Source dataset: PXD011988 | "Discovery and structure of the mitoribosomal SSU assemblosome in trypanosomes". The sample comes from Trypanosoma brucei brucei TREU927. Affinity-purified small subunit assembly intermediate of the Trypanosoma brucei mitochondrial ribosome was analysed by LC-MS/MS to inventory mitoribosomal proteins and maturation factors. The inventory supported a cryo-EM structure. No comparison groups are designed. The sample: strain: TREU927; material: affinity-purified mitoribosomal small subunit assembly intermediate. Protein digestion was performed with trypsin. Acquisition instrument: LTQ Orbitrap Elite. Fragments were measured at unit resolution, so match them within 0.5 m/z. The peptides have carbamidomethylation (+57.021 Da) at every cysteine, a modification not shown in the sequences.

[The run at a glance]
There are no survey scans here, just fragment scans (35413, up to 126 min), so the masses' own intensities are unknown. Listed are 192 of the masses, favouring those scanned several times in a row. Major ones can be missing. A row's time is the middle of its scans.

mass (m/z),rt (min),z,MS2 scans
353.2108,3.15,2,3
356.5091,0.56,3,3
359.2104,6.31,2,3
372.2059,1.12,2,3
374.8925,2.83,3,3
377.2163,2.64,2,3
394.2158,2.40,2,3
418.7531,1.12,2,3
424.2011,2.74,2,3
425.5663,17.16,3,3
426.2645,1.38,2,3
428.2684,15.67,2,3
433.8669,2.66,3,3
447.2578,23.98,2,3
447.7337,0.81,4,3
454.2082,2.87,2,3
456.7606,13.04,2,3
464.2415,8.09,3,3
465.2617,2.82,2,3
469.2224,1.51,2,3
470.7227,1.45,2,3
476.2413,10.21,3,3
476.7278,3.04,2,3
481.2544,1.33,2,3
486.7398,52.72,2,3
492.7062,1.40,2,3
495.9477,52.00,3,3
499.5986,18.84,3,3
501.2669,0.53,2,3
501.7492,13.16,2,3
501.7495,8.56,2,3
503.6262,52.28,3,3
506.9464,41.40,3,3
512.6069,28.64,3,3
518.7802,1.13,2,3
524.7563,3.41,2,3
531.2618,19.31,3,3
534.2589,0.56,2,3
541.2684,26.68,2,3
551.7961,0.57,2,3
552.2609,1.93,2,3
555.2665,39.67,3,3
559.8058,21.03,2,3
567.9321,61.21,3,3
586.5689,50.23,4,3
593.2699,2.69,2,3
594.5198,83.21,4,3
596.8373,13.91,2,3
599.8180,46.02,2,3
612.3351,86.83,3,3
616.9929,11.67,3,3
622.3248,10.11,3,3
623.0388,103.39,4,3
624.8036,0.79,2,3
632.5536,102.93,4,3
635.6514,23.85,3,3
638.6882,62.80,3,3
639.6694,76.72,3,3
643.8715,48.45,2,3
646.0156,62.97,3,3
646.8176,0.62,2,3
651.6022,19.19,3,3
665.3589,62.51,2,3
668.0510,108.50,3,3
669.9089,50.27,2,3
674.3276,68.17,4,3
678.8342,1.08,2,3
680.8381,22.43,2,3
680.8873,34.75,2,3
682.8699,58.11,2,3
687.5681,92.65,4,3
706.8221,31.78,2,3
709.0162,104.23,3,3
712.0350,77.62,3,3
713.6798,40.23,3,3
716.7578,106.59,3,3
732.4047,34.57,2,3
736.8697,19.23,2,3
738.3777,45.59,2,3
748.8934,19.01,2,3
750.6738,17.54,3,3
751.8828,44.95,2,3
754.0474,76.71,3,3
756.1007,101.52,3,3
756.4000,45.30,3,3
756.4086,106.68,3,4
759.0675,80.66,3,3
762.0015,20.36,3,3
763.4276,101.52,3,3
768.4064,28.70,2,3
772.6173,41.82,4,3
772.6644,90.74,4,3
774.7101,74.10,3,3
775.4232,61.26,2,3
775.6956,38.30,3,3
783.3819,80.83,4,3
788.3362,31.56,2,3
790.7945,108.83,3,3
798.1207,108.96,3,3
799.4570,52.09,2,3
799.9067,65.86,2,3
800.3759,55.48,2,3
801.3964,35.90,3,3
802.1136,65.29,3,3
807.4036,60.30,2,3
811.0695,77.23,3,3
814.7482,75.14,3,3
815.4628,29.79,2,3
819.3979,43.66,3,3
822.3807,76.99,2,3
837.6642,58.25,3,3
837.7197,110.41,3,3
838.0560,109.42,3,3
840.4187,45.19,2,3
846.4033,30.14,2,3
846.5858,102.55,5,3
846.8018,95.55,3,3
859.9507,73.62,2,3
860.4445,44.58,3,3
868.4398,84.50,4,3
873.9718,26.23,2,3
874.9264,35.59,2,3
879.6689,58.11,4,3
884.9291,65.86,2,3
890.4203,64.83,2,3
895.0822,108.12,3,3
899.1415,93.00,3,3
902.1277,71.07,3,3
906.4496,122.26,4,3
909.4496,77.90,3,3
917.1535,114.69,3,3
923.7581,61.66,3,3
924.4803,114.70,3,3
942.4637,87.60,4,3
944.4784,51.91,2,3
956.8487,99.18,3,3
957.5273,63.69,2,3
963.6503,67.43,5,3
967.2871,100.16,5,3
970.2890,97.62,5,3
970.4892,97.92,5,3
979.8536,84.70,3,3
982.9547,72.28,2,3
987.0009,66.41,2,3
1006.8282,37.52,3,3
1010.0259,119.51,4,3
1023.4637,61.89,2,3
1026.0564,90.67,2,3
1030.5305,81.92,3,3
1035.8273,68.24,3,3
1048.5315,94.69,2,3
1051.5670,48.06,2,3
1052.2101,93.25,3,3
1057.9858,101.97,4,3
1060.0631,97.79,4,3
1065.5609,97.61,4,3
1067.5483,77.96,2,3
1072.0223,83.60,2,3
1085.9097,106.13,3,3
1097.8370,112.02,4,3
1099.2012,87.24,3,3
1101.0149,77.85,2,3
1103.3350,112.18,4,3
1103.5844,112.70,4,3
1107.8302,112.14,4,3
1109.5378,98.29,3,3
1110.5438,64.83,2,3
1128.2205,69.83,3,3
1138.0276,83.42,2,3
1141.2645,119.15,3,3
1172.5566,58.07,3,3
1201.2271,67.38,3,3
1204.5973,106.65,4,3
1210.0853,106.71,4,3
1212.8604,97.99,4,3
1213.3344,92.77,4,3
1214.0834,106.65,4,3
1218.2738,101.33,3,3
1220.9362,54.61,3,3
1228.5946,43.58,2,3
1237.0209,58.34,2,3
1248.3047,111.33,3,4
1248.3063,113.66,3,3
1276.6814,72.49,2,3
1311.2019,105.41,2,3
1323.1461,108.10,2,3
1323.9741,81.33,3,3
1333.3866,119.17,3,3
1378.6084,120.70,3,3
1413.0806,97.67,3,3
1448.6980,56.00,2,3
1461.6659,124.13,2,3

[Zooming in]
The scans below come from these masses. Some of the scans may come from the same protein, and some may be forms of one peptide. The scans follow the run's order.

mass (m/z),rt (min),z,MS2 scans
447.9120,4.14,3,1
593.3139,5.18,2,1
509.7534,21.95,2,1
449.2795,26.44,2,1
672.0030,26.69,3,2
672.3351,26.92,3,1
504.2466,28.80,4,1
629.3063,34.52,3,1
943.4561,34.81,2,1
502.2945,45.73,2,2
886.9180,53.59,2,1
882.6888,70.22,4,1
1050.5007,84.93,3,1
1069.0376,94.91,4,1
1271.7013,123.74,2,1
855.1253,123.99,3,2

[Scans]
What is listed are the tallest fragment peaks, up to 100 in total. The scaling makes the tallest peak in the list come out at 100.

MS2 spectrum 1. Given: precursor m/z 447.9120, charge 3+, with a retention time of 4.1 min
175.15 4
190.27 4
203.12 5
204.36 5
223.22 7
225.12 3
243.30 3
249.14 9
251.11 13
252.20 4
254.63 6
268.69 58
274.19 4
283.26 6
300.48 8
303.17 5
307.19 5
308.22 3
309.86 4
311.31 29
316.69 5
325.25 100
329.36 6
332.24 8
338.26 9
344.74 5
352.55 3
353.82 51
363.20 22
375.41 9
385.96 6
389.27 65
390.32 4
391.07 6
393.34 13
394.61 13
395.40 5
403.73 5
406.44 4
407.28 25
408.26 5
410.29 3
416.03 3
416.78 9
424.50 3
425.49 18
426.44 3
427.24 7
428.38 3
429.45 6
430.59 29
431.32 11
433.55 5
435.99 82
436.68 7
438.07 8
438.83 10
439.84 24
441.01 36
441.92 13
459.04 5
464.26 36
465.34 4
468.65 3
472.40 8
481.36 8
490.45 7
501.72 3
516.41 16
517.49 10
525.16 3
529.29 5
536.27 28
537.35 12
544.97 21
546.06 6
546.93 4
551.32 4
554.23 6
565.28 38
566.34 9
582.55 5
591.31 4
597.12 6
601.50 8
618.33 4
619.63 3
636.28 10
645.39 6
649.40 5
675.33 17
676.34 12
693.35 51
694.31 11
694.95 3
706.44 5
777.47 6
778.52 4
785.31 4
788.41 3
Assignments: 325.25 = b5++, 389.27 = b7++ or b3-H2O, 268.69 = b4++, 693.35 = y7, 353.82 = b6++, 565.28 = y5, 464.26 = y4, 536.27 = b4, 407.28 = b3, 439.84 = b8++, 363.20 = y3, 675.33 = y7-H2O, 537.35 = b4 M+1, 694.31 = y7 M+1, 636.28 = y6, 566.34 = y5 M+1, 481.36 = b9-H2O++, 777.47 = b7, 649.40 = b5, 706.44 = b6, 408.26 = b3 M+1, 778.52 = b7 M+1, 465.34 = y4 M+1, 175.15 = y1
Putative peptide: RLHELGATTSTR
Reliability: 99%
Protein: RNA editing associated helicase 2 (REH2, Q581T1)

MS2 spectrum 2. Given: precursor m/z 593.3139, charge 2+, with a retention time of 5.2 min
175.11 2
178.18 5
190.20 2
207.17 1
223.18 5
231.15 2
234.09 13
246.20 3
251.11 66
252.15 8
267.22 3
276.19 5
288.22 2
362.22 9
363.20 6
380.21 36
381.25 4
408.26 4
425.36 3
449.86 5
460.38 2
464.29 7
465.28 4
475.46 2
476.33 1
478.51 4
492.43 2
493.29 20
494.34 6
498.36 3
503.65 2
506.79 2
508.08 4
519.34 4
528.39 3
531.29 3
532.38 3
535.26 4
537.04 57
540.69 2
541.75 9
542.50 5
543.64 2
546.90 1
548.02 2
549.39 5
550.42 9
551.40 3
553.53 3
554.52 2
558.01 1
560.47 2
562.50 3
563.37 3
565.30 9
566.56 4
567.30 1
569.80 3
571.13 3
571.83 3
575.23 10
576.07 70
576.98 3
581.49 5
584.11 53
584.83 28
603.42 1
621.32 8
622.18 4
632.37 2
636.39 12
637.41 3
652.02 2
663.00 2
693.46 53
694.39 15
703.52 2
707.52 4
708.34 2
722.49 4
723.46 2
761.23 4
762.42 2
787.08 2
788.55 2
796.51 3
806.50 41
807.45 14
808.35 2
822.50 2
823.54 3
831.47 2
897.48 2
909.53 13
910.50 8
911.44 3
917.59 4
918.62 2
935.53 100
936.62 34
Relative to scan 1, this peptide measures about 156.10 Da lighter. The peaks in common include scan 1's y1, y4, y5, y6 and y7. Moved by the same mass: that scan's b3 to 251.11 (b2 here), b4 to 380.21 (b3 here), b5 to 493.29 (b4 here), b6 to 550.42 (b5 here), b7 to 621.32 (b6 here).
Assignments: 935.53 = y9, 251.11 = b2, 537.04 = y10++, 584.11 = prec-H2O++, 693.46 = y7, 806.50 = y8, 380.21 = b3, 936.62 = y9 M+1, 493.29 = b4, 694.39 = y7 M+1, 807.45 = y8 M+1, 636.39 = y6, 362.22 = b3-H2O, 565.30 = y5, 550.42 = b5, 621.32 = b6, 464.29 = y4, 494.34 = b4 M+1, 223.18 = a2, 276.19 = y2, 917.59 = y9-H2O, 722.49 = b7, 622.18 = b6 M+1, 381.25 = b3 M+1, 637.41 = y6 M+1, 551.40 = b5 M+1, 823.54 = b8, 723.46 = b7 M+1, 918.62 = y9-H2O M+1, 175.11 = y1
Putative peptide: LHELGATTSTR
Reliability: 99%
Protein: RNA editing associated helicase 2 (REH2, Q581T1)

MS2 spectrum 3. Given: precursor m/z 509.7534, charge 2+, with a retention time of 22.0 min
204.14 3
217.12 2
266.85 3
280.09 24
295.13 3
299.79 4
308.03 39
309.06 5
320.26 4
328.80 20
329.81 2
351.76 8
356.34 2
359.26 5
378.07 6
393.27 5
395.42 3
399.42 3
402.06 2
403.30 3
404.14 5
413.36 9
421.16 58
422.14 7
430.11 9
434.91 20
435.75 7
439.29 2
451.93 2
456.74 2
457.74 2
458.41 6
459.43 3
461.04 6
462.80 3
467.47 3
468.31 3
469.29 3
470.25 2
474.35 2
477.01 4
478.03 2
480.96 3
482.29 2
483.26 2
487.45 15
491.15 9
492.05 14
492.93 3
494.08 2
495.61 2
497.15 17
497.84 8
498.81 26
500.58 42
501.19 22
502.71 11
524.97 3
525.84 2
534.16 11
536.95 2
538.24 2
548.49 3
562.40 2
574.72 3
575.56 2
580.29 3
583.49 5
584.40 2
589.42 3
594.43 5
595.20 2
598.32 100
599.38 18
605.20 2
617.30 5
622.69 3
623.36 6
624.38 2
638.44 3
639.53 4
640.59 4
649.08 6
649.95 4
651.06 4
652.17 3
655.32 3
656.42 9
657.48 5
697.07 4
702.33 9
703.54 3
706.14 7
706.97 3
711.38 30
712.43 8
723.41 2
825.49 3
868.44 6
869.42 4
Assignments: 598.32 = y6, 421.16 = b3, 500.58 = prec-H2O++, 308.03 = b2, 711.38 = y7, 280.09 = a2, 501.19 = y5, 599.38 = y6 M+1, 430.11 = y4, 712.43 = y7 M+1, 422.14 = b3 M+1, 580.29 = y6-H2O, 204.14 = y2, 483.26 = y5-H2O
Putative peptide: CFLPAPEGK
Reliability: 95%
Protein: RNA editing associated helicase 2 (REH2, Q581T1)

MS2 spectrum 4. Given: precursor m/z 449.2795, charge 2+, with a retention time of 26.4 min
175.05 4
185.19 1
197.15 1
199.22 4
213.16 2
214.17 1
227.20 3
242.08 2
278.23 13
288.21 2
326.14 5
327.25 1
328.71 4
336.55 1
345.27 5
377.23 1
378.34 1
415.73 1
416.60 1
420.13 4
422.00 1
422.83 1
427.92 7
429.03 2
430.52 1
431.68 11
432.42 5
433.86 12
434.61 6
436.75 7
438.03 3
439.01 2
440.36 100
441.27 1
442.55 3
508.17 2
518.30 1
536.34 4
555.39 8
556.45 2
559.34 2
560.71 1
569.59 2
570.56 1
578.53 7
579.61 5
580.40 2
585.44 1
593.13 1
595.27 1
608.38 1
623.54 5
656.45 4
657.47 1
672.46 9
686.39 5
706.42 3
Assignments: 278.23 = y5++, 555.39 = y5, 326.14 = b3-NH3, 345.27 = y3, 328.71 = y6++, 656.45 = y6, 175.05 = y1, 536.34 = b5-NH3, 706.42 = b7-NH3, 556.45 = y5 M+1, 657.47 = y6 M+1
Putative peptide: QLTPLGLR
Reliability: 99%
Protein: RNA editing associated helicase 2 (REH2, Q581T1)

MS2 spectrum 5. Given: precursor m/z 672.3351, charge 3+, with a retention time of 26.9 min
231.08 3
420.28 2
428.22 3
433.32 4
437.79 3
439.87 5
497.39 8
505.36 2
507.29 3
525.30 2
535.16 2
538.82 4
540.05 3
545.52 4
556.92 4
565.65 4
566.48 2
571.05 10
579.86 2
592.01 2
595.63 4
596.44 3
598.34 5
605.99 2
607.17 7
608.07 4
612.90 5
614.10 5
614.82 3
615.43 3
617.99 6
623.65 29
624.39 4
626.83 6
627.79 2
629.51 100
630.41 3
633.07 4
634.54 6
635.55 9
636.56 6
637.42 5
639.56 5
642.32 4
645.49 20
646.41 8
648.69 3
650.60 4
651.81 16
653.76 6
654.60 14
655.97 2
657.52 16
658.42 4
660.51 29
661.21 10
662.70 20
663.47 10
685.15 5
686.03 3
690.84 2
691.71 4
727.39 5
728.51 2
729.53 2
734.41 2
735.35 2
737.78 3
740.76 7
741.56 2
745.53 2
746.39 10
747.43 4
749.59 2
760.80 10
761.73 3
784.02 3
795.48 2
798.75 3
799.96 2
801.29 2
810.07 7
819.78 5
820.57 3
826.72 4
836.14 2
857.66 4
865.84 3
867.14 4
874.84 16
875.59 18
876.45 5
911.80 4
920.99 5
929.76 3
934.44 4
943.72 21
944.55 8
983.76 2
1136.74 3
Assignments: 629.51 = y15+++, 943.72 = y15++, 645.49 = y5, 874.84 = y14++ or y7, 571.05 = b9++, 746.39 = y6, 497.39 = b8++, 646.41 = y5 M+1, 747.43 = y6 M+1, 1136.74 = y9
Putative peptide: KHFQSLHDFQTPEMLR isolated at M+1
Reliability: 45%
Other contenders: KHFQ(+0.98)SLHDFQTPEMLR - 35%
Deamidation and a 13C precursor both add about 1 Da.
Protein: RNA editing associated helicase 2 (REH2, Q581T1), if the peptide is right

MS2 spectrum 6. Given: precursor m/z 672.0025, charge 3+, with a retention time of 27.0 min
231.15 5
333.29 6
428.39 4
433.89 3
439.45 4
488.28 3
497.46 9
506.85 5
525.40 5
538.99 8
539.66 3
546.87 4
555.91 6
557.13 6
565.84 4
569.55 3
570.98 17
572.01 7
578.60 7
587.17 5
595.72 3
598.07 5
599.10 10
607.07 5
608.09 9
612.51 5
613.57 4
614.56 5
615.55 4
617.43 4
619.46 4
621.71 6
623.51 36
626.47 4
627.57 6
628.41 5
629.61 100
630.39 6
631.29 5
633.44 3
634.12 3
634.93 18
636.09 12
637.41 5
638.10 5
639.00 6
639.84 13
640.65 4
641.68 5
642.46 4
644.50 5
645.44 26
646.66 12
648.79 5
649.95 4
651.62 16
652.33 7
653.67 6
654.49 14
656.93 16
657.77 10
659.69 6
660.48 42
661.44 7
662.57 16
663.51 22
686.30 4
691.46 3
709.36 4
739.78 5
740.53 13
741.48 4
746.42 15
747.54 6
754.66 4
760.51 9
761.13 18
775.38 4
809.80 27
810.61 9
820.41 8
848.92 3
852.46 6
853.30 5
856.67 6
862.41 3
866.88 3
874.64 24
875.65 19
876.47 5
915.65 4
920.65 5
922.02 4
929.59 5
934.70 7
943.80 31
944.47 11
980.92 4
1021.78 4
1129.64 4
Assignments: 629.61 = y15+++, 623.51 = y15-H2O+++, 943.80 = y15++, 645.44 = y5, 874.64 = y7, 634.93 = b10++, 570.98 = b9++, 746.42 = y6, 497.46 = b8++, 747.54 = y6 M+1
Putative peptide: KHFQSLHDFQTPEMLR
Reliability: 98%
Protein: RNA editing associated helicase 2 (REH2, Q581T1)

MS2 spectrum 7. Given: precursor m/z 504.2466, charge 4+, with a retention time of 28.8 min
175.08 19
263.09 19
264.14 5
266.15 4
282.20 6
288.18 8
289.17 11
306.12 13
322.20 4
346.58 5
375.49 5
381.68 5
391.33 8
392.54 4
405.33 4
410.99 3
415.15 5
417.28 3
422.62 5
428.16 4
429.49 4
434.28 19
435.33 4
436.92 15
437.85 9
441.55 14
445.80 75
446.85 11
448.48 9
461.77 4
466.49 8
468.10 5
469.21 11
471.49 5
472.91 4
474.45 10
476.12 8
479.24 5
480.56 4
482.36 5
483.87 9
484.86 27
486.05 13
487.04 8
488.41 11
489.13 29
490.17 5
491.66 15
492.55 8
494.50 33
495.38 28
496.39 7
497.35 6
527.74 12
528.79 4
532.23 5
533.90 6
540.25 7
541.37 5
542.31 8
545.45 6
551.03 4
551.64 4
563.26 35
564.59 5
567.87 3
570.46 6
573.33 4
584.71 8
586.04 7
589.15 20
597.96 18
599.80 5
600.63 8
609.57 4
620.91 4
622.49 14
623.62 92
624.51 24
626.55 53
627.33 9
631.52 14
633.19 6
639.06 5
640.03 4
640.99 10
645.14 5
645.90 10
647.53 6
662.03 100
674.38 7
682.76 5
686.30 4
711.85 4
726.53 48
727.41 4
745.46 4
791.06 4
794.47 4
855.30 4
Assignments: 662.03 = b12++, 626.55 = b11++, 726.53 = b13++, 563.26 = y4, 484.86 = b13+++, 434.28 = y3, 175.08 = y1, 597.96 = b10++, 306.12 = y2, 527.74 = b14+++, 289.17 = y2-NH3, 288.18 = y2-H2O, 435.33 = y3 M+1
Putative peptide: FHIICLHSSVGAEEQMR
Reliability: 99%
Protein: RNA editing associated helicase 2 (REH2, Q581T1)

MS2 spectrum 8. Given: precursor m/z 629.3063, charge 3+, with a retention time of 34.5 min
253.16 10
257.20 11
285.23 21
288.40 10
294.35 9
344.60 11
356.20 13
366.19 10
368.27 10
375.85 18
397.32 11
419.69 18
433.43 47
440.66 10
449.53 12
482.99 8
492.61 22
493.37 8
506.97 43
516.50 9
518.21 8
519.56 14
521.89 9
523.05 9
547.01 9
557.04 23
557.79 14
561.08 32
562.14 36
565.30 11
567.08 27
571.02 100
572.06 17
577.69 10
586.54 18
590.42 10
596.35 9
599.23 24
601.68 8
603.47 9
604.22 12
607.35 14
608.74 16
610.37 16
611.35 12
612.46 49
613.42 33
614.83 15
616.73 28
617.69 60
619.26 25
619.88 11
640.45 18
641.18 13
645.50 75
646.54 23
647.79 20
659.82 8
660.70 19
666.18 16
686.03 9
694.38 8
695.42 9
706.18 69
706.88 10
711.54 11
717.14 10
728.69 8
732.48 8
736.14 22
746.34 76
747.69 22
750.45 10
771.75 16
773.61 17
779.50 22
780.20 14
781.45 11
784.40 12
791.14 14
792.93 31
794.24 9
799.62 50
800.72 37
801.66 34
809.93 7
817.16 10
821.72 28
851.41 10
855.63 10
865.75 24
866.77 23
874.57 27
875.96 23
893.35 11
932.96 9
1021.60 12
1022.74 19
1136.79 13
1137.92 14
Against scan 6, this peptide measures about 128.09 Da lighter. Shared peaks include scan 6's y5, y6 and y7. Moved by the same mass, divided by the ion's charge: scan 6's b8++ to 433.43 (b7++ here), b9++ to 506.97 (b8++ here), b10++ to 571.02 (b9++ here).
Assignments: 571.02 = b9++, 746.34 = y6, 645.50 = y5, 612.46 = b10-H2O++, 433.43 = b7++, 506.97 = b8++, 874.57 = y7, 646.54 = y5 M+1, 285.23 = b2, 1136.79 = y9, 1021.60 = y8, 257.20 = a2, 288.40 = y2, 750.45 = b6, 732.48 = b6-H2O
Putative peptide: HFQSLHDFQTPEMLR
Reliability: 99%
Protein: RNA editing associated helicase 2 (REH2, Q581T1)

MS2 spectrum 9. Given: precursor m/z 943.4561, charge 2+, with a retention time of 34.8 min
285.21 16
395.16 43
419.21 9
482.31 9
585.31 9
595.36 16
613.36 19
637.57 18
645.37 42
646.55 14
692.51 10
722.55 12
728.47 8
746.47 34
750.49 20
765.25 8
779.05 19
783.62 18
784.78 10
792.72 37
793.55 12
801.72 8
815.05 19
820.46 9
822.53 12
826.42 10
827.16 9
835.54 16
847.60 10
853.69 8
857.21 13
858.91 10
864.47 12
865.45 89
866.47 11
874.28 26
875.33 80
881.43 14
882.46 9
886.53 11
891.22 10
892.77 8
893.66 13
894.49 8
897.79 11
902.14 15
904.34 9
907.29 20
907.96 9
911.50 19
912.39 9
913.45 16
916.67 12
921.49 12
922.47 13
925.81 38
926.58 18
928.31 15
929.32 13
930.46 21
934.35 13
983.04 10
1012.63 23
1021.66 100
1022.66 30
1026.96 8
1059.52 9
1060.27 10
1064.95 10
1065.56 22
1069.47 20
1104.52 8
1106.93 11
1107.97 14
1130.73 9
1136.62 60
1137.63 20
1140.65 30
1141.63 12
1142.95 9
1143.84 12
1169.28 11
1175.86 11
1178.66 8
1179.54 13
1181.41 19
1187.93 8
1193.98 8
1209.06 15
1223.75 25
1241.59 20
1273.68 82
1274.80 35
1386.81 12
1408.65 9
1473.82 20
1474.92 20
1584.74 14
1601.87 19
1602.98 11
Same neutral mass as scan 8, at another charge and at about the same time. Shared peaks include scan 8's b2, b6, y5, y6, y8 and y9.
Assignments: 1021.66 = y8, 865.45 = b7, 1273.68 = y10, 875.33 = y14++, 1136.62 = y9, 395.16 = b3-H2O, 645.37 = y5, 1274.80 = y10 M+1, 746.47 = y6, 1022.66 = y8 M+1, 1140.65 = b9, 1012.63 = b8, 1137.63 = y9 M+1, 1241.59 = b10, 1474.92 = y12 M+1, 750.49 = b6, 1473.82 = y12, 1601.87 = y13, 613.36 = b5, 637.57 = y10++, 285.21 = b2, 595.36 = b5-H2O, 646.55 = y5 M+1, 1386.81 = y11, 722.55 = a6, 1141.63 = b9 M+1, 866.47 = b7 M+1, 1602.98 = y13 M+1, 482.31 = b4-H2O, 419.21 = y3, 585.31 = a5, 728.47 = y6-H2O or y12-H2O++
Putative peptide: HFQSLHDFQTPEMLR
Reliability: 99%
Protein: RNA editing associated helicase 2 (REH2, Q581T1)

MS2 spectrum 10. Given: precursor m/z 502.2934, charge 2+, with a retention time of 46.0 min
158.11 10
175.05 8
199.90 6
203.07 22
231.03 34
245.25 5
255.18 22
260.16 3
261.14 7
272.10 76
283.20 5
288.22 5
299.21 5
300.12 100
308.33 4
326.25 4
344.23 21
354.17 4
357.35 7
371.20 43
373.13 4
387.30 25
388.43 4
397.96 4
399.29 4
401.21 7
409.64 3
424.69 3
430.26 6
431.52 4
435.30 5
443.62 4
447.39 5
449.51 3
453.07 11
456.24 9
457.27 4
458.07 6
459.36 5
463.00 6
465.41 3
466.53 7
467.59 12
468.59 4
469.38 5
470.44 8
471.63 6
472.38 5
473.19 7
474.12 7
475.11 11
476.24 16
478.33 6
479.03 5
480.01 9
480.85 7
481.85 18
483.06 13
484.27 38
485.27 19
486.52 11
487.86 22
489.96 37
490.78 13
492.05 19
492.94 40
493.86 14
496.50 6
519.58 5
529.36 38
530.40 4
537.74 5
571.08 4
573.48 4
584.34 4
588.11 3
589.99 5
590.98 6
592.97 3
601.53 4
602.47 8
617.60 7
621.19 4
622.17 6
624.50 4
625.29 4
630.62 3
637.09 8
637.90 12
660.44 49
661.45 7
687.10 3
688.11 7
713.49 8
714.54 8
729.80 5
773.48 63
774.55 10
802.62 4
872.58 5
Assignments: 773.48 = y7, 660.44 = y6, 492.94 = prec-H2O++, 529.36 = y5, 231.03 = b2, 387.30 = y7++, 203.07 = a2, 344.23 = b3, 475.11 = b4, 158.11 = y1-NH3, 774.55 = y7 M+1, 175.05 = y1, 401.21 = y3, 661.45 = y6 M+1, 288.22 = y2, 472.38 = y4, 872.58 = y8, 530.40 = y5 M+1, 326.25 = b3-H2O
Putative peptide: MVIMGAILR
Reliability: 99%
Protein: RNA editing associated helicase 2 (REH2, Q581T1)

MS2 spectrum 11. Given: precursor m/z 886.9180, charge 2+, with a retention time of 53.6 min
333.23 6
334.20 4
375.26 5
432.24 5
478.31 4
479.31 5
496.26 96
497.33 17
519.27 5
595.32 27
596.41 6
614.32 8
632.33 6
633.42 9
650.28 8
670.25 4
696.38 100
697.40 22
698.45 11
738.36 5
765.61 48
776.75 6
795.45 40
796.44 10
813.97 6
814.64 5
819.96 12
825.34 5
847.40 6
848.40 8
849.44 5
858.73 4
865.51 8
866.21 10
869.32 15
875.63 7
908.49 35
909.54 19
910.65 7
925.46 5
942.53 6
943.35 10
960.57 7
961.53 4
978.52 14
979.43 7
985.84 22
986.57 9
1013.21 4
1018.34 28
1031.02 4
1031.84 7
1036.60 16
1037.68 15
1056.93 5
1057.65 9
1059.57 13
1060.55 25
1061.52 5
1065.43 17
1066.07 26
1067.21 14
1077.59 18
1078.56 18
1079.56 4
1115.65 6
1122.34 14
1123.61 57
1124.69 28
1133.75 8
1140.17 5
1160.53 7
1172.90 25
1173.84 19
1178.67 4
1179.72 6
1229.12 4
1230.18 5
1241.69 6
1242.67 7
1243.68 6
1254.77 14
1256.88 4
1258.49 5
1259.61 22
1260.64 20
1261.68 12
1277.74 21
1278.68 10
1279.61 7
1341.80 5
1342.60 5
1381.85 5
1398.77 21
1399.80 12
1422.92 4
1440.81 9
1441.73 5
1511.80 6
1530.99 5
Assignments: 696.38 = y6, 496.26 = y4, 1123.61 = y10, 765.61 = y14++, 795.45 = y7, 908.49 = y8, 1124.69 = y10 M+1, 595.32 = y5, 1060.55 = b10-NH3, 1259.61 = b12-H2O, 697.40 = y6 M+1, 1398.77 = y13, 1277.74 = b12, 1260.64 = b12-H2O M+1, 909.54 = y8 M+1, 1077.59 = b10, 497.33 = y4 M+1, 1036.60 = y9, 1254.77 = y11, 978.52 = b9, 1059.57 = b10-H2O, 1399.80 = y13 M+1, 1278.68 = b12 M+1, 796.44 = y7 M+1, 1440.81 = b13, 848.40 = b8-NH3, 650.28 = b6, 1160.53 = b11-H2O, 979.43 = b9 M+1, 596.41 = y5 M+1, 632.33 = b6-H2O, 333.23 = y3, 847.40 = b8-H2O, 479.31 = y4-NH3, 432.24 = b4, 1061.52 = b10-NH3 M+1, 1341.80 = y12, 519.27 = b5, 375.26 = b3, 849.44 = b8-NH3 M+1, 1441.73 = b13 M+1, 1342.60 = y12 M+1, 1178.67 = b11, 478.31 = y4-H2O
Putative peptide: NEMGSMSQLVTVYASR
Reliability: 99%
Protein: RNA editing associated helicase 2 (REH2, Q581T1)

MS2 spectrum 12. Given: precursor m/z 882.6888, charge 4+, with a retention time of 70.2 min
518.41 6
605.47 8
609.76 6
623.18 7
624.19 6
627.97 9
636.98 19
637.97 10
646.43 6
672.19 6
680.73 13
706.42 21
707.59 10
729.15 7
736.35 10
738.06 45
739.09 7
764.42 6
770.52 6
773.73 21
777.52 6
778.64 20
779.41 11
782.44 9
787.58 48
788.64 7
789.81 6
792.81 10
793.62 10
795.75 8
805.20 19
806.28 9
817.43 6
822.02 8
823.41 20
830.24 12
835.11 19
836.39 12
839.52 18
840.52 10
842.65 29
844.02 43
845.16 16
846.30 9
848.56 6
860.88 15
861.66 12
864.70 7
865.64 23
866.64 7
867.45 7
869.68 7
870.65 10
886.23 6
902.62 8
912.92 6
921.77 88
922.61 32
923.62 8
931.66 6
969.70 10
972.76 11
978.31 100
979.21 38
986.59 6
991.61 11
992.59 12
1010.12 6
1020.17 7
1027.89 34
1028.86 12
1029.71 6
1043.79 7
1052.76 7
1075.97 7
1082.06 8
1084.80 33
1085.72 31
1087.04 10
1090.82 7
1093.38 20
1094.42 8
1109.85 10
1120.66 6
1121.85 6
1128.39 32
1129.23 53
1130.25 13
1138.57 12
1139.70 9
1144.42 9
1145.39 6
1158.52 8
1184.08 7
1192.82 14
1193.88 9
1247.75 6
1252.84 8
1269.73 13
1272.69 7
Assignments: 978.31 = y17++, 921.77 = y16++, 787.58 = b14++, 738.06 = b13++, 844.02 = b15++, 1027.89 = y18++, 1084.80 = y19++, 1128.39 = y20++, 706.42 = y6, 823.41 = b7, 636.98 = b11++, 1192.82 = y21++, 1138.57 = y9 or b21++, 991.61 = y8, 972.76 = b18++, 707.59 = y6 M+1, 736.35 = b6, 1144.42 = b10, 623.18 = b5, 1272.69 = b11, 986.59 = b8, 1145.39 = b10 M+1, 518.41 = y4
Putative peptide: LHKEDLSYGTQSDVIASVNAFNFWVTSHYAK
Reliability: 99%
Protein: RNA editing associated helicase 2 (REH2, Q581T1)

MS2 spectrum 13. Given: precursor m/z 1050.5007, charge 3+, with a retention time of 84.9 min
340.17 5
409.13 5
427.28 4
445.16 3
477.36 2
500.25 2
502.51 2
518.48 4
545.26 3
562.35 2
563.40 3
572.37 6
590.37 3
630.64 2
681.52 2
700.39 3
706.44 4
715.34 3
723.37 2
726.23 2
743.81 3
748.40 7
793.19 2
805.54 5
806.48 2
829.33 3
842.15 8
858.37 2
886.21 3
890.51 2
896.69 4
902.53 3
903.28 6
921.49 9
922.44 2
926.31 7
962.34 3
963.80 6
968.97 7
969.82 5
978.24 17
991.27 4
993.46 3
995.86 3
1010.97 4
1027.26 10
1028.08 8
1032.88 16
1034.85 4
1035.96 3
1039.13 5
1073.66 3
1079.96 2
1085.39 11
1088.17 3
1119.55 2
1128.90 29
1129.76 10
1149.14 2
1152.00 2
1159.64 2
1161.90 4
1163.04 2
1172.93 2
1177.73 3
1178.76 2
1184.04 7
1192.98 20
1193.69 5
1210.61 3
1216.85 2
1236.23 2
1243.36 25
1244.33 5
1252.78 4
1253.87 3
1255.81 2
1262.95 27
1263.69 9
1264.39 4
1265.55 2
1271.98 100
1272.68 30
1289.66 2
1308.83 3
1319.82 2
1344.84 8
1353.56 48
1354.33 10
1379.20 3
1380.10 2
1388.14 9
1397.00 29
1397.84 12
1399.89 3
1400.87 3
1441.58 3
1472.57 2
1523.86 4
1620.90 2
Against scan 12, this peptide measures about 378.25 Da lighter. Shared peaks include that scan's y6, y16++, y17++ and y21++. Shifted by that mass: that scan's b7 to 445.16 (b4 here).
Assignments: 1271.98 = y23++, 1353.56 = y24++, 1272.68 = b23++, 1128.90 = y20++, 1397.00 = y25++, 1262.95 = y23-H2O++ or y23-NH3++, 1243.36 = y22++, 1192.98 = y21++, 978.24 = y17++, 1085.39 = y19++, 1027.26 = y18++, 1388.14 = y25-NH3++ or y25-H2O++, 921.49 = y16++, 842.15 = y14++ or y23-H2O+++, 340.17 = b3-H2O, 805.54 = y7, 706.44 = y6, 445.16 = b4, 806.48 = y7 M+1
Putative peptide: EDLSYGTQSDVIASVNAFNFWVTSHYAK
Reliability: 99%
Protein: RNA editing associated helicase 2 (REH2, Q581T1)

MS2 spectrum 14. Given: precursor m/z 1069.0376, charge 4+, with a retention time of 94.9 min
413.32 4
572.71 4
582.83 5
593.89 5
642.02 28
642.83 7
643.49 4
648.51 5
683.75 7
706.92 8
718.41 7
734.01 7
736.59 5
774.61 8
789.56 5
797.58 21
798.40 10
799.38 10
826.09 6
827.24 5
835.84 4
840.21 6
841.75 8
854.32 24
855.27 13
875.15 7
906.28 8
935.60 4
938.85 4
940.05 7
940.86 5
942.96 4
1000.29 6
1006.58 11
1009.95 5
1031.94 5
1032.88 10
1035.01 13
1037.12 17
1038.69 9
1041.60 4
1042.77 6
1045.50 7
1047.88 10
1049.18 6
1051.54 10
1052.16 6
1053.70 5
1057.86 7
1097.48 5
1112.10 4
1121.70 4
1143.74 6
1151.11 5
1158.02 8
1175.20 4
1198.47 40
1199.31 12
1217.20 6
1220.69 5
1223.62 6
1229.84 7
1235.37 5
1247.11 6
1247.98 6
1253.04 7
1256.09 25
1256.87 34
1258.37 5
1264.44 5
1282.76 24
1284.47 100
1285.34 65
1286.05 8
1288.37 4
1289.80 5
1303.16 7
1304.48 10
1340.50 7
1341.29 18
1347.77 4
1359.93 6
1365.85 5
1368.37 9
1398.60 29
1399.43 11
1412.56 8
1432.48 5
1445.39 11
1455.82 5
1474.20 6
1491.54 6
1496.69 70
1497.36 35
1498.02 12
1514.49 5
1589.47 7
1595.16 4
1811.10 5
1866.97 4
Assignments: 1284.47 = y24++, 1496.69 = b27++, 1198.47 = y22++, 1398.60 = y26++, 642.02 = y12++, 1256.09 = y23++, 854.32 = b15++, 1282.76 = y12, 797.58 = b14++, 1047.88 = y19-H2O++ or y19-NH3++, 799.38 = y7, 1051.54 = b9-NH3, 1365.85 = b12, 1347.77 = b12-H2O
Putative peptide: THLDSLCLQILALDLGDPADFLQQALEPPSSDHIEAAMK
Reliability: 90%
Protein: RNA editing associated helicase 2 (REH2, Q581T1)

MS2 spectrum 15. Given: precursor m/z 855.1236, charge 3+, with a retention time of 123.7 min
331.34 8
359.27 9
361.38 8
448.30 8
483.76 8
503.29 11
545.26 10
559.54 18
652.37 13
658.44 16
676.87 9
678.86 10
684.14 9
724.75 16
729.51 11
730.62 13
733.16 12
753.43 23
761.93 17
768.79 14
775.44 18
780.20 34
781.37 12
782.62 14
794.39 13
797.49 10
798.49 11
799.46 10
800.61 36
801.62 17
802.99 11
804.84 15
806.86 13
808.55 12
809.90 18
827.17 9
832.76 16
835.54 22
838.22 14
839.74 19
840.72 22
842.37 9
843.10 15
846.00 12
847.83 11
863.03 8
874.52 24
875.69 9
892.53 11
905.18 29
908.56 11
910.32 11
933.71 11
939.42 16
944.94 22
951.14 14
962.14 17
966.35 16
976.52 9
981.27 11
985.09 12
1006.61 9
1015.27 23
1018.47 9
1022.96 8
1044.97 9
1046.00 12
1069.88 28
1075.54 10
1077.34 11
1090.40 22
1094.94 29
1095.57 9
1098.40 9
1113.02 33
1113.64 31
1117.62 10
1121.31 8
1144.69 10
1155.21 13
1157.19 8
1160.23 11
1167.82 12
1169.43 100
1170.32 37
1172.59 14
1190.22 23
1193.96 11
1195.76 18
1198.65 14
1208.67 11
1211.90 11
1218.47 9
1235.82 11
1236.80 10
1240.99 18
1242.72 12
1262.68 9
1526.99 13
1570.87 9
Assignments: 1169.43 = y23++, 800.61 = y8, 1113.02 = y22++, 905.18 = y18++, 775.44 = b15++, 801.62 = y8 M+1, 658.44 = y6, 808.55 = b8-H2O, 1242.72 = y12, 729.51 = y7, 1018.47 = y20++, 331.34 = y3
Putative peptide: LILSTNIAESGVTIDDVAAVIDVGR, carrying a sodium ion in place of a proton (+21.982 Da) at an undetermined site
Reliability: 90%
Protein: RNA editing associated helicase 2 (REH2, Q581T1)

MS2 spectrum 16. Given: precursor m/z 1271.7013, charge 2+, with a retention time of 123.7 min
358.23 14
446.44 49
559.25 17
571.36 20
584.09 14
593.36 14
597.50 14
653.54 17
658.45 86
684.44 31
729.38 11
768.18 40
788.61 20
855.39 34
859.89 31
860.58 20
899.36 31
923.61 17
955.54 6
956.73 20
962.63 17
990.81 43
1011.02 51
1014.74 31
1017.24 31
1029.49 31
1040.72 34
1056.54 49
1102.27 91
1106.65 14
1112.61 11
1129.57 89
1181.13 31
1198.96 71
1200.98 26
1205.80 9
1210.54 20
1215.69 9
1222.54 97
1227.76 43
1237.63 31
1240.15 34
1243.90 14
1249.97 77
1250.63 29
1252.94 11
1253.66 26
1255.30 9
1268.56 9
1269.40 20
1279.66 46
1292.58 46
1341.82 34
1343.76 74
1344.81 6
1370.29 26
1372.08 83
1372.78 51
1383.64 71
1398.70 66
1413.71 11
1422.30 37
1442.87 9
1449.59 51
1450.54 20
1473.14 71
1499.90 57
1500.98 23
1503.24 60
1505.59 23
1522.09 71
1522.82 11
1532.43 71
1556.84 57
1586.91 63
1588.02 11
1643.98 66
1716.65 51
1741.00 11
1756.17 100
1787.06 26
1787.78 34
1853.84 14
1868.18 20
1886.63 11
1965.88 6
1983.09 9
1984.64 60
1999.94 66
Assignments: 1129.57 = y11, 658.45 = y6, 1343.76 = y13, 1586.91 = y16, 1499.90 = y15, 446.44 = y4, 1014.74 = y10, 1787.06 = y18, 1500.98 = y15 M+1, 559.25 = y5, 729.38 = y7, 1112.61 = y11-NH3, 1588.02 = y16 M+1, 1205.80 = y24-H2O++, 1442.87 = y14, 1983.09 = b20, 955.54 = b9, 1344.81 = y13 M+1
Putative peptide: LILSTNIAESGVTIDDVAAVIDVGR isolated at M+1
Reliability: 95%
Protein: RNA editing associated helicase 2 (REH2, Q581T1)

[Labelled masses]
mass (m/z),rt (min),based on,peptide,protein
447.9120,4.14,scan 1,RLHELGATTSTR,REH2
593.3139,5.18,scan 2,LHELGATTSTR,REH2
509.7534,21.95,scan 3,CFLPAPEGK,REH2
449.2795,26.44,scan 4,QLTPLGLR,REH2
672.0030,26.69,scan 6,KHFQSLHDFQTPEMLR,REH2
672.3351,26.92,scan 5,KHFQSLHDFQTPEMLR isolated at M+1 (only a guess),"REH2, if the peptide is right"
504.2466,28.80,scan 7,FHIICLHSSVGAEEQMR,REH2
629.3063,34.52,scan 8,HFQSLHDFQTPEMLR,REH2
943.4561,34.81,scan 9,HFQSLHDFQTPEMLR,REH2
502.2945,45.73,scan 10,MVIMGAILR,REH2
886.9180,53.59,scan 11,NEMGSMSQLVTVYASR,REH2
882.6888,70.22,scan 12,LHKEDLSYGTQSDVIASVNAFNFWVTSHYAK,REH2
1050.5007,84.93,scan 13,EDLSYGTQSDVIASVNAFNFWVTSHYAK,REH2
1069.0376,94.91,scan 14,THLDSLCLQILALDLGDPADFLQQALEPPSSDHIEAAMK,REH2
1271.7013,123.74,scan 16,LILSTNIAESGVTIDDVAAVIDVGR isolated at M+1,REH2
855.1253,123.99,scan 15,"LILSTNIAESGVTIDDVAAVIDVGR, carrying a sodium ion in place of a proton (+21.982 Da) at an undetermined site",REH2

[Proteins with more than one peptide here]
- Scans 1, 2, 3, 4, 6, 7, 8, 9, 10, 11, 12, 13, 14, 15 and 16: 13 peptides of RNA editing associated helicase 2 (REH2, Q581T1). These scans cover residues 1623-1648, 1651-1675, 1693-1708, 1733-1807, 1820-1828 and 1857-1887 of its 2167 residues. Scan 5 may belong here too.